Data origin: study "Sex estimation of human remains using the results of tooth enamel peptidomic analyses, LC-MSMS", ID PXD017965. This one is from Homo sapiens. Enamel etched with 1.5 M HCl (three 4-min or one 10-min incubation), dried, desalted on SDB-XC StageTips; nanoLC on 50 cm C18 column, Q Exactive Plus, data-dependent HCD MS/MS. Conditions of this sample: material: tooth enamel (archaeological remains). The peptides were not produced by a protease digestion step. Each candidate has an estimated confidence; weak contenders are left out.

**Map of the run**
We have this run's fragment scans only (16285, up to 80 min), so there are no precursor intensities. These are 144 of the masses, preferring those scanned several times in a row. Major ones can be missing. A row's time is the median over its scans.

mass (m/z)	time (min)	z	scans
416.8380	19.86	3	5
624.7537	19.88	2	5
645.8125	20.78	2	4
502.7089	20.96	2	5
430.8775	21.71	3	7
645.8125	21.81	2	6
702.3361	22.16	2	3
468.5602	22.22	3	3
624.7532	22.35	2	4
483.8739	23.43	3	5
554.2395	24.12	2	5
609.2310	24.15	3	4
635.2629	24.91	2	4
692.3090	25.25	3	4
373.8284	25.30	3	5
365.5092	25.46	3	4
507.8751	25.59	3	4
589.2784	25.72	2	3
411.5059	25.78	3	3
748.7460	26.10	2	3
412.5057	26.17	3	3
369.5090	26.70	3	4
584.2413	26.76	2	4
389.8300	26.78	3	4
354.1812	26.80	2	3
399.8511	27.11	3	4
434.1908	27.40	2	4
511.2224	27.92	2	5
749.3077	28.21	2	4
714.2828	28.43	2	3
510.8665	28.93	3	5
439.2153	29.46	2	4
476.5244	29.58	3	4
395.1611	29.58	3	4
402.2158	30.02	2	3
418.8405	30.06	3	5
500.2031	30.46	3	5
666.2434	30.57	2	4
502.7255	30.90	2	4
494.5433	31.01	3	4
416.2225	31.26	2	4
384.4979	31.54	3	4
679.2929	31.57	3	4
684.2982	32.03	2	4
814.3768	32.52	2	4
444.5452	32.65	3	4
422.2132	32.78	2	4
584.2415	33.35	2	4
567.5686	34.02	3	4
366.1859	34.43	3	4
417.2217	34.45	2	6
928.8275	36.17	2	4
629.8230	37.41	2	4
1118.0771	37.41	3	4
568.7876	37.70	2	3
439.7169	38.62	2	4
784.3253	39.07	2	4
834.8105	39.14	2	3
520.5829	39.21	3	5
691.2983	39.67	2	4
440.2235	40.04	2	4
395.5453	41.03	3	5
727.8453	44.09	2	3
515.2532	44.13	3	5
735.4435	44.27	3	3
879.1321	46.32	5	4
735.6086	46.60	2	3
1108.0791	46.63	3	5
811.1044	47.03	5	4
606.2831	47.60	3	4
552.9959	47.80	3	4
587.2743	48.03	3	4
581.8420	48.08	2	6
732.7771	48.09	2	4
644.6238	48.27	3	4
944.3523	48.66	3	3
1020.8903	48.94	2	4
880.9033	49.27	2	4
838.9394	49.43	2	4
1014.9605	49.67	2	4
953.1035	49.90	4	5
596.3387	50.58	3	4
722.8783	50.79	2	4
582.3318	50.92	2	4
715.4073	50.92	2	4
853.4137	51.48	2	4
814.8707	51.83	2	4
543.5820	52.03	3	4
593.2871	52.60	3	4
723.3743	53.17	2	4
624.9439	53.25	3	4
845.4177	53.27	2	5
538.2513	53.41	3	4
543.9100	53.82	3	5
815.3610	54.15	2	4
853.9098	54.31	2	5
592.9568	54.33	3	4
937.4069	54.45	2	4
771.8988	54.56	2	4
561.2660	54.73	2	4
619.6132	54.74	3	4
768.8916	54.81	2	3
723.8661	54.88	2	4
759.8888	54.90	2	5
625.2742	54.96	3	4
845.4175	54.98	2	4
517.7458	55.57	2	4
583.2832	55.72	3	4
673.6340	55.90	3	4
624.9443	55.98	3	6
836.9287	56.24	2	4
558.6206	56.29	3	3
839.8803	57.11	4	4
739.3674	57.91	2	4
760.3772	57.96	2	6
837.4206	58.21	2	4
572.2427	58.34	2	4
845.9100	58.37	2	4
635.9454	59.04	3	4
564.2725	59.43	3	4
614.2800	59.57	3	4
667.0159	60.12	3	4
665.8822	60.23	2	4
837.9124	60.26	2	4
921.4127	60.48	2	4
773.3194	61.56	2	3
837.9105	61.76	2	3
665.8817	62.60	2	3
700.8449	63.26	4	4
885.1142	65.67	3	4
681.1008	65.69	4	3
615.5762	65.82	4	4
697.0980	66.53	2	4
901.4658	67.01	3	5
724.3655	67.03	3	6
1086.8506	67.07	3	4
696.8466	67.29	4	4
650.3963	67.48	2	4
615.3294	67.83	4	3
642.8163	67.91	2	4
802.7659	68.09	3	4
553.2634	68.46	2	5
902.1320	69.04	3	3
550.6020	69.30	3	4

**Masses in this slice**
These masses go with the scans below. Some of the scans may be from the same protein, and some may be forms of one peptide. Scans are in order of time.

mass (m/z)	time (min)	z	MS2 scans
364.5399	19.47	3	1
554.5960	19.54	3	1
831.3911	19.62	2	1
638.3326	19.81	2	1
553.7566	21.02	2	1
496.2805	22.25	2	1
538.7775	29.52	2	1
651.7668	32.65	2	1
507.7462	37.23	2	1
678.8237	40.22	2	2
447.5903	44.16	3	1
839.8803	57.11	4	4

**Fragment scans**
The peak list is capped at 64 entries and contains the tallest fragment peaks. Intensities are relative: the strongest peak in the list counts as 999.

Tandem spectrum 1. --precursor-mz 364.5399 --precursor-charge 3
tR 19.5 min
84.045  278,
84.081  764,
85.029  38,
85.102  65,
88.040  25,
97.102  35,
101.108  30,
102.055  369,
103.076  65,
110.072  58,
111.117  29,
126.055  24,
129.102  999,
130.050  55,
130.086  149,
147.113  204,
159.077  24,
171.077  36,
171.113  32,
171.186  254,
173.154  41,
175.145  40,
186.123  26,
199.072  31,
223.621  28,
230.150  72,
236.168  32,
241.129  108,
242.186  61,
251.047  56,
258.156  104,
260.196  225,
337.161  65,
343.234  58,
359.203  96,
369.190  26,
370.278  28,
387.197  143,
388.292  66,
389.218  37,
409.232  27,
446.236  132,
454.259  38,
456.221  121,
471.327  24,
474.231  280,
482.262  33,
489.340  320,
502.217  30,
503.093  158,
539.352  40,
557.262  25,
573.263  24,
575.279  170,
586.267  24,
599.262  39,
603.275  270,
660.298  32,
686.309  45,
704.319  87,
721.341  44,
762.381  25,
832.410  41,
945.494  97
Assigned peaks: 147.113 y1 | 260.196 y2 | 388.292 y3 | 489.340 y4 | 258.156 b2 | 387.197 b3 | 474.231 b4 | 603.275 b5 | 704.319 b6 | 832.410 b7 | 945.494 b8 | 129.102 y1-H2O | 130.086 y1-NH3 | 242.186 y2-H2O | 471.327 y4-H2O | 236.168 y4-H2O^2+ | 241.129 b2-NH3 | 369.190 b3-H2O | 456.221 b4-H2O | 686.309 b6-H2O | 359.203 a3 | 446.236 a4 | 575.279 a5 | 343.234 TKL internal | 84.045 imm E-H2O | 84.081 imm K-NH3 | 101.108 imm K | 102.055 imm E
Proposed sequence: TRESETKLK, very high, 99%

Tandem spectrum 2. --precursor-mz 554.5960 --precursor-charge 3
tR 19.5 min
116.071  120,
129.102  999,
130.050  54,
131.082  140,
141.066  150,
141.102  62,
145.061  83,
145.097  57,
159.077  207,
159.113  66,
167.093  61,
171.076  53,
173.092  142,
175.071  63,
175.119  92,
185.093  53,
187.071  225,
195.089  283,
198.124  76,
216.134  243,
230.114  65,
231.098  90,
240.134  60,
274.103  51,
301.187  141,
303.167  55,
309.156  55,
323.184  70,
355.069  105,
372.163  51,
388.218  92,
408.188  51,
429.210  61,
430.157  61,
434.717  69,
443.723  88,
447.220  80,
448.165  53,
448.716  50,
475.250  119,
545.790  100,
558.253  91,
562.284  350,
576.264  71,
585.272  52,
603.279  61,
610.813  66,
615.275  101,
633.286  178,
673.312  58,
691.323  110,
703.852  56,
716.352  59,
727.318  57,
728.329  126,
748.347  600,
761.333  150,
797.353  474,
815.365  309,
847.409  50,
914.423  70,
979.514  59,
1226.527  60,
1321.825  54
Assigned peaks: 116.071 y1 | 173.092 y2 | 301.187 y3 | 388.218 y4 | 475.250 y5 | 562.284 y6 | 691.323 y7 | 748.347 y8 | 847.409 y9 | 195.089 b2 | 323.184 b3 | 728.329 b8 | 815.365 b9 | 408.188 b9^2+ | 914.423 b10 | 673.312 y7-H2O | 797.353 b9-H2O | 448.716 b10-H2O^2+ | 585.272 b13-H2O^2+ | 167.093 a2 | 145.061 SG internal | 159.077 GE-CO internal | 175.071 SS internal | 187.071 GE internal | 198.124 KS-H2O internal | 216.134 KS internal | 274.103 GES internal | 303.167 KSS internal
Proposed sequence: GHKSSSSGSVGESSSKGP, very high, 99%

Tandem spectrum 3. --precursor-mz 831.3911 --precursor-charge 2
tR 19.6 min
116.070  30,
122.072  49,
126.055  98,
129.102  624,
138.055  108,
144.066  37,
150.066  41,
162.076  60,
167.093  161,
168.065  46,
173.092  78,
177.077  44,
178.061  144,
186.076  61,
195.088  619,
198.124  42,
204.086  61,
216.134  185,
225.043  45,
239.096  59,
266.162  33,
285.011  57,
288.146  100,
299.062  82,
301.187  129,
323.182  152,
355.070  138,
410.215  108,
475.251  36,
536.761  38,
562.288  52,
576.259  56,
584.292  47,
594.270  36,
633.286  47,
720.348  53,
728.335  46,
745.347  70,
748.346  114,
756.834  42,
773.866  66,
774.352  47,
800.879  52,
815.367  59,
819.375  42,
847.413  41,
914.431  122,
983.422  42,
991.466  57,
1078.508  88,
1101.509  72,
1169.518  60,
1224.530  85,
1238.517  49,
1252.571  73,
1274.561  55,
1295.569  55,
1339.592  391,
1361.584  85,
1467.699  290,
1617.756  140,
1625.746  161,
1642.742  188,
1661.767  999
Same neutral mass as scan 2, in a different charge state and at about the same time. The peaks in common include that scan's b10, y1, y2, y3, y5, y6, y8 and y9.
Assigned peaks: 116.070 y1 | 173.092 y2 | 301.187 y3 | 475.251 y5 | 562.288 y6 | 748.346 y8 | 847.413 y9 | 991.466 y11 | 1078.508 y12 | 1252.571 y14 | 1339.592 y15 | 1467.699 y16 | 195.088 b2 | 323.182 b3 | 410.215 b4 | 728.335 b8 | 815.367 b9 | 914.431 b10 | 594.270 b13^2+ | 1274.561 b14 | 1361.584 b15 | 745.347 b16^2+ | 773.866 b17^2+ | 177.077 b2-H2O | 1169.518 b13-H2O | 167.093 a2 | 1661.767 prec | 198.124 KS-H2O internal | 216.134 KS internal | 266.162 HK internal
Proposed sequence: GHKSSSSGSVGESSSKGP, very high, 99%

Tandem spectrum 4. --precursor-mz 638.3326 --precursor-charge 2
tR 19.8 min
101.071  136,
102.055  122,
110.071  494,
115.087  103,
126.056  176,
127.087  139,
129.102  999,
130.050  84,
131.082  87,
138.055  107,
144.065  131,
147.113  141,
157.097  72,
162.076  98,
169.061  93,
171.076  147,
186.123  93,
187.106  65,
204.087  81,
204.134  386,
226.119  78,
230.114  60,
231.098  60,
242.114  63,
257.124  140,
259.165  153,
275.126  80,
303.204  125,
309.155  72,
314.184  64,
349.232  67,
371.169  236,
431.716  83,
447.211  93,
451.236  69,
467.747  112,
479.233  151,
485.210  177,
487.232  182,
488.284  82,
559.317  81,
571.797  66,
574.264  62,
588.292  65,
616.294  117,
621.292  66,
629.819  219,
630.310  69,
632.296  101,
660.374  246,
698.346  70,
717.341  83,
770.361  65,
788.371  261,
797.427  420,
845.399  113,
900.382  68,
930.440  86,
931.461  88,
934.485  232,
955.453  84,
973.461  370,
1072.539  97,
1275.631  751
Assigned peaks: 147.113 y1 | 204.134 y2 | 303.204 y3 | 488.284 y5 | 559.317 y6 | 660.374 y7 | 797.427 y8 | 934.485 y9 | 467.747 y9^2+ | 479.233 b5 | 616.294 b6 | 717.341 b7 | 788.371 b8 | 845.399 b9 | 973.461 b10 | 487.232 b10^2+ | 1072.539 b11 | 129.102 y1-H2O | 186.123 y2-H2O | 187.106 y2-NH3 | 169.061 b2-NH3 | 770.361 b8-H2O | 955.453 b10-H2O | 629.819 prec-NH3^2+ | 157.097 GV internal | 230.114 TAG internal | 257.124 AGQ internal | 275.126 HH internal | 447.211 HHTA internal | 101.071 imm Q | 110.071 imm H
Proposed sequence: GQGVHHTAGQVGK, very high, 99%

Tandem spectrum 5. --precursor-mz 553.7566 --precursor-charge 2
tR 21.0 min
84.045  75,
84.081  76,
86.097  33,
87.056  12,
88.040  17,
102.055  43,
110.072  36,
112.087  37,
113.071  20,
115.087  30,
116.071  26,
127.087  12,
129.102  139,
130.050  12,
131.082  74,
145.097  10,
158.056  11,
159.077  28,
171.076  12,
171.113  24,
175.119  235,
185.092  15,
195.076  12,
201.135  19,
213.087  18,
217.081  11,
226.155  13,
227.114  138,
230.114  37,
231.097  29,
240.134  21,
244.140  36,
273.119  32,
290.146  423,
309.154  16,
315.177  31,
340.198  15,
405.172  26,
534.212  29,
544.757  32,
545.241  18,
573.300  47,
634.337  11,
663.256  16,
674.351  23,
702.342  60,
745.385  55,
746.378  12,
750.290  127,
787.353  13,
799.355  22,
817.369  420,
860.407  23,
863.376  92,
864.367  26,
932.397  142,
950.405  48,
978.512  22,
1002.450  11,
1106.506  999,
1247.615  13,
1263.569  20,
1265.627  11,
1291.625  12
Assigned peaks: 175.119 y1 | 290.146 y2 | 405.172 y3 | 534.212 y4 | 663.256 y5 | 750.290 y6 | 863.376 y7 | 244.140 b2 | 573.300 b5 | 702.342 b6 | 817.369 b7 | 932.397 b8 | 273.119 y2-NH3 | 1002.450 y8-NH3 | 227.114 b2-NH3 | 340.198 b3-NH3 | 799.355 b7-H2O | 674.351 a6 | 544.757 prec-H2O^2+ | 545.241 prec-NH3^2+ | 1106.506 prec | 217.081 SE internal | 84.045 imm E-H2O | 86.097 imm L/I | 88.040 imm D | 102.055 imm E | 112.087 imm R-NH3
Proposed sequence: SRISEEDDR, very high, 99%

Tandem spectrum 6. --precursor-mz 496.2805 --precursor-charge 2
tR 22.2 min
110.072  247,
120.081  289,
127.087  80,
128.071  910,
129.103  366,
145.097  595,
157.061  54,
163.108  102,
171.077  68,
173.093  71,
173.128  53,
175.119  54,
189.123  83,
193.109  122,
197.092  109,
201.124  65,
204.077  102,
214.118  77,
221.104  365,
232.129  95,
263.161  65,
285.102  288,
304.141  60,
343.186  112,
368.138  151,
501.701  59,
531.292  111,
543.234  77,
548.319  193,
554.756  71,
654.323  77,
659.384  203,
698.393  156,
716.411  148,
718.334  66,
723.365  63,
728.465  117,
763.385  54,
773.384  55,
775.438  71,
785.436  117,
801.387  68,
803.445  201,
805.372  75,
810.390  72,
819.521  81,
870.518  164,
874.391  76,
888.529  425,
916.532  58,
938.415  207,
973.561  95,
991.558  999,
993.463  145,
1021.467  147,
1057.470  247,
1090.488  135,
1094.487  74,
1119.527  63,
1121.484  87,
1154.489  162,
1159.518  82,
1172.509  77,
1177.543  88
Assigned peaks: 189.123 y2 | 531.292 b5 | 659.384 b6 | 716.411 b7 | 803.445 b8 | 916.532 b9 | 698.393 b7-H2O | 785.436 b8-H2O | 888.529 a9 | 991.558 prec
Proposed sequence: RISSSKGSLG, high, 90%

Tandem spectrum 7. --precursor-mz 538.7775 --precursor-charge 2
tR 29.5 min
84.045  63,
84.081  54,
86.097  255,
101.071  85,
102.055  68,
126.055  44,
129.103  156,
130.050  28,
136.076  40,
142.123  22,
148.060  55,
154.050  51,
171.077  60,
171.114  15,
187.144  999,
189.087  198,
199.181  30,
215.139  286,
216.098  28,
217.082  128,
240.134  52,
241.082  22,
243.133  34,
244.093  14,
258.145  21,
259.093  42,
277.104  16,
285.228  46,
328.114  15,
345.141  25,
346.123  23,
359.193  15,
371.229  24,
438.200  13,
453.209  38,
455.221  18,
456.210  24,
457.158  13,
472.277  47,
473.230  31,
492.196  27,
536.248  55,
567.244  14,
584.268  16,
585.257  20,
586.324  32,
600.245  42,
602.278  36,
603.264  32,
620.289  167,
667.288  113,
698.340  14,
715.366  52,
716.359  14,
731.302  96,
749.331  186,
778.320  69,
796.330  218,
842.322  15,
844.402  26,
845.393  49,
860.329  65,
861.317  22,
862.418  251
Assigned peaks: 148.060 y1 | 277.104 y2 | 492.196 y4 | 620.289 y5 | 749.331 y6 | 862.418 y7 | 215.139 b2 | 130.050 y1-H2O | 259.093 y2-H2O | 602.278 y5-H2O | 603.264 y5-NH3 | 844.402 y7-H2O | 845.393 y7-NH3 | 187.144 a2 | 216.098 TN internal | 240.134 EK-H2O internal | 243.133 IE internal | 244.093 NE internal | 258.145 EK internal | 345.141 TNE internal | 359.193 EKT internal | 371.229 IEK internal | 472.277 IEKT internal | 84.045 imm E-H2O | 84.081 imm K-NH3 | 86.097 imm L/I | 102.055 imm E
Proposed sequence: TLIEKTNEE, very high, 99%

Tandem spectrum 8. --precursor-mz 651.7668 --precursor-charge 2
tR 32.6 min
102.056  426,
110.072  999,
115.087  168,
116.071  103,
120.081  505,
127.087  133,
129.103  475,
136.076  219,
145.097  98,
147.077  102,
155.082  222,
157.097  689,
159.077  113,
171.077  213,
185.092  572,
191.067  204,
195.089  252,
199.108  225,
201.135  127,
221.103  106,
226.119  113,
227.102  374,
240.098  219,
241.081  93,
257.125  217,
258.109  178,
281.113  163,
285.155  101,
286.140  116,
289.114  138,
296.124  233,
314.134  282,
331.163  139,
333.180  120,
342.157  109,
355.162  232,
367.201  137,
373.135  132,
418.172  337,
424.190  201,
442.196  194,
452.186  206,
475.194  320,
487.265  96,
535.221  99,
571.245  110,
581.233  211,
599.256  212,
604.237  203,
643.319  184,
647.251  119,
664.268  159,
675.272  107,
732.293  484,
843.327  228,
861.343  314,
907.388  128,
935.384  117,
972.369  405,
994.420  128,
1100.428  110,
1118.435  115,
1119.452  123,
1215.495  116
Assigned peaks: 281.113 y2 | 418.172 y3 | 475.194 y4 | 604.237 y5 | 675.272 y6 | 732.293 y7 | 861.343 y8 | 1118.435 y10 | 1215.495 y11 | 185.092 b2 | 314.134 b3 | 442.196 b4 | 571.245 b5 | 843.327 y8-H2O | 972.369 y9-NH3 | 1100.428 y10-H2O | 296.124 b3-H2O | 424.190 b4-H2O | 157.097 a2 | 286.140 a3 | 195.089 GH internal | 199.108 PE-CO internal | 227.102 PE internal | 240.098 EQ-H2O internal | 258.109 EQ internal | 342.157 GHF internal | 355.162 PEQ internal | 102.056 imm E | 110.072 imm H | 120.081 imm F
Proposed sequence: SPEQEGAEGHFD, very high, 99%

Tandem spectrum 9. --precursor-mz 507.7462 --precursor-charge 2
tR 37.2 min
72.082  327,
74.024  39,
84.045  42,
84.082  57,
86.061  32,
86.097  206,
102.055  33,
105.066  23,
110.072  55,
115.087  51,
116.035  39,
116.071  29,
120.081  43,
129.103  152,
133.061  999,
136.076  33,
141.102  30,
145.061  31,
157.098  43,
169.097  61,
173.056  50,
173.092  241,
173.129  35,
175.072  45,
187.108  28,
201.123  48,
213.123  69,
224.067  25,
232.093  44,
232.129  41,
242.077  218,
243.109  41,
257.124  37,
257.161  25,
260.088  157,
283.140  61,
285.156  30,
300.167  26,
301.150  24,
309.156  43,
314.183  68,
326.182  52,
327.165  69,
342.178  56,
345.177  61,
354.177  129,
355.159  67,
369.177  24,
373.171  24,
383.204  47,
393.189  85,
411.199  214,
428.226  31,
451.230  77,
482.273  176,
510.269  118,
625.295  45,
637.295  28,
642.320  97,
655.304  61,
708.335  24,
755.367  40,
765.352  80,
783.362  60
Assigned peaks: 133.061 y1 | 232.129 y2 | 642.320 y8 | 173.056 b2 | 260.088 b3 | 373.171 b4 | 655.304 b8 | 783.362 b10 | 116.035 y1-NH3 | 342.178 y4-H2O | 625.295 y8-NH3 | 242.077 b3-H2O | 355.159 b4-H2O | 637.295 b8-H2O | 708.335 b9-H2O | 765.352 b10-H2O | 145.061 a2 | 232.093 a3 | 345.177 a4 | 755.367 a10 | 129.103 GV-CO internal | 141.102 PA-CO internal | 157.098 GV internal | 169.097 PA internal | 173.129 SL-CO internal | 201.123 SL internal | 243.109 GGAG internal | 257.124 AGGA internal | 283.140 PAGG internal | 285.156 GAGV internal | 354.177 PAGGA internal | 411.199 PAGGAG internal | 72.082 imm V | 86.097 imm L/I
Proposed sequence: DGSLPAGGAGVN, very high, 99%

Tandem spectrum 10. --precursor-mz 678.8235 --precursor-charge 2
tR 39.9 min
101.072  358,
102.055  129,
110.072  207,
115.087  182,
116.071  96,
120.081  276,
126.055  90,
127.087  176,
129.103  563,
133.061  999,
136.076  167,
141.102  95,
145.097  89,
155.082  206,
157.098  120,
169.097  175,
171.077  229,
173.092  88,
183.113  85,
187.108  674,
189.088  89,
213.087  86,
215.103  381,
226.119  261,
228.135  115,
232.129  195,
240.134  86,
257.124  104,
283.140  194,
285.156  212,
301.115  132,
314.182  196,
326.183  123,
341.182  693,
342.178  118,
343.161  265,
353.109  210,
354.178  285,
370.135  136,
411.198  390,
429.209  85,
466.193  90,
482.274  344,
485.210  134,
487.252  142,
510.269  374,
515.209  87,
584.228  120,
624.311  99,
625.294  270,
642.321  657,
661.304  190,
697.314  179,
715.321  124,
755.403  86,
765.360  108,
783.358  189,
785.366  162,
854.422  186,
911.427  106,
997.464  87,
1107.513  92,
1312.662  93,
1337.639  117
Compared with scan 9, the neutral mass is about 342.15 Da heavier. Shared peaks include scan 9's y1, y2 and y8. Shifted by that mass: that scan's b2 to 515.209 (b5 here), b4 to 715.321 (b7 here), b8 to 997.464 (b11 here).
Assigned peaks: 133.061 y1 | 232.129 y2 | 642.321 y8 | 755.403 y9 | 215.103 b2 | 343.161 b3 | 515.209 b5 | 715.321 b7 | 997.464 b11 | 342.178 y4-H2O | 625.294 y8-NH3 | 584.228 b6-H2O | 697.314 b7-H2O | 1107.513 b13-H2O | 187.108 a2 | 226.119 PAG internal | 228.135 AGV internal | 257.124 AGGA internal | 283.140 PAGG internal | 285.156 GAGV internal | 301.115 QDG internal | 354.178 PAGGA internal | 411.198 PAGGAG internal | 101.072 imm Q
Proposed sequence: DVQDGSLPAGGAGVN, very high, 99%

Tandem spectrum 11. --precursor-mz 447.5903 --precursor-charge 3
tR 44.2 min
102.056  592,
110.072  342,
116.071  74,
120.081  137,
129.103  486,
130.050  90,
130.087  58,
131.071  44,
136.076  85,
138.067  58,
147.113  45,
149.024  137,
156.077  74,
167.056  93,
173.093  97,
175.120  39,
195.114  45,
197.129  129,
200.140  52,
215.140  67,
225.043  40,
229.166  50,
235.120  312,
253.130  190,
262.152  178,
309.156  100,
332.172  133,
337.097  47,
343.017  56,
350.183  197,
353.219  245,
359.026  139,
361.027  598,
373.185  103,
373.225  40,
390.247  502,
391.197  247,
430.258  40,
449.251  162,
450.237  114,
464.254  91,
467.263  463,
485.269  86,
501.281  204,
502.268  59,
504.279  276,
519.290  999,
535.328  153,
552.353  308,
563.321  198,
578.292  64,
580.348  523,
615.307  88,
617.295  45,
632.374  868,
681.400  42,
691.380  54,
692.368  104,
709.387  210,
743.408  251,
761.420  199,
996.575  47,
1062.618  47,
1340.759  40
Assigned peaks: 147.113 y1 | 390.247 y3 | 519.290 y4 | 632.374 y5 | 761.420 y6 | 353.219 b3 | 467.263 b4 | 580.348 b5 | 709.387 b6 | 129.103 y1-H2O | 130.087 y1-NH3 | 373.225 y3-NH3 | 501.281 y4-H2O | 502.268 y4-NH3 | 743.408 y6-H2O | 449.251 b4-H2O | 450.237 b4-NH3 | 563.321 b5-NH3 | 691.380 b6-H2O | 692.368 b6-NH3 | 197.129 a2 | 552.353 a5 | 681.400 a6 | 1340.759 prec | 373.185 ESR internal | 102.056 imm E
Proposed sequence: (-17.03)-QLKNIEIESRK, very high, 99%

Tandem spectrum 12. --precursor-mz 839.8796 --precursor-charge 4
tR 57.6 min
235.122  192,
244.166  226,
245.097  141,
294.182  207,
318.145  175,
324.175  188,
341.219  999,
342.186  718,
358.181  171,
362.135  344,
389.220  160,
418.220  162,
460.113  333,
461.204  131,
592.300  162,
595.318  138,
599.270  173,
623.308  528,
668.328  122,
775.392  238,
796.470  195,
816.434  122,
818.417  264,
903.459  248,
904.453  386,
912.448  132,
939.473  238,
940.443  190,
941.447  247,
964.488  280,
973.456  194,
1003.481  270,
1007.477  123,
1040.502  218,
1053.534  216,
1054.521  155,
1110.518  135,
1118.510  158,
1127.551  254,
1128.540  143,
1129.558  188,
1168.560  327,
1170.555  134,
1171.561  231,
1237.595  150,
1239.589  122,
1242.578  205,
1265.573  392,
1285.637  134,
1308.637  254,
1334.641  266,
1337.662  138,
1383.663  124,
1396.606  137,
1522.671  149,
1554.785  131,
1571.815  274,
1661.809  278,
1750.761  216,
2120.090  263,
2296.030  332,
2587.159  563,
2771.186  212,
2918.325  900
Assigned peaks: no assignments
Proposed sequence: unassigned

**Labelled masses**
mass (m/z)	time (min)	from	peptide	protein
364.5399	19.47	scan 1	TRESETKLK	CLU
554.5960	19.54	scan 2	GHKSSSSGSVGESSSKGP	KRT10 (or a close relative), a contaminant
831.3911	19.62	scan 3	GHKSSSSGSVGESSSKGP	KRT10 (or a close relative), a contaminant
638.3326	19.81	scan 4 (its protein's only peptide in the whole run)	GQGVHHTAGQVGK	SBSN (rests on one peptide)
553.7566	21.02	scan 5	SRISEEDDR	DMP1
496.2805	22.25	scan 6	RISSSKGSLG	KRT10 (or a close relative), a contaminant
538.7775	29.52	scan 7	TLIEKTNEE	CLU
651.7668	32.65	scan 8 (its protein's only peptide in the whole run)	SPEQEGAEGHFD	OMD (rests on one peptide)
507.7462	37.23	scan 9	DGSLPAGGAGVN	AMTN
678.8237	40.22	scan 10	DVQDGSLPAGGAGVN	AMTN
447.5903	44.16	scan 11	(-17.03)-QLKNIEIESRK	DMP1
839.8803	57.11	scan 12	unlabelled	-

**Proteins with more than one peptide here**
- Scans 1 and 7: 2 peptides of Clusterin (CLU, P10909). These scans cover residues 58-66 and 88-96 of its 449 residues.
- Scans 2, 3 and 6: 2 peptides of Keratin, type I cytoskeletal 10 (KRT10, P13645), a common contaminant. These scans cover residues 35-44 and 565-582 of its 584 residues.
- Scans 5 and 11: 2 peptides of Dentin matrix acidic phosphoprotein 1 (DMP1, Q13316). These scans cover residues 271-279 and 480-490 of its 513 residues.
- Scans 9 and 10: 2 peptides of Amelotin (AMTN, Q6UX39). These scans cover residues 147-161 of its 209 residues.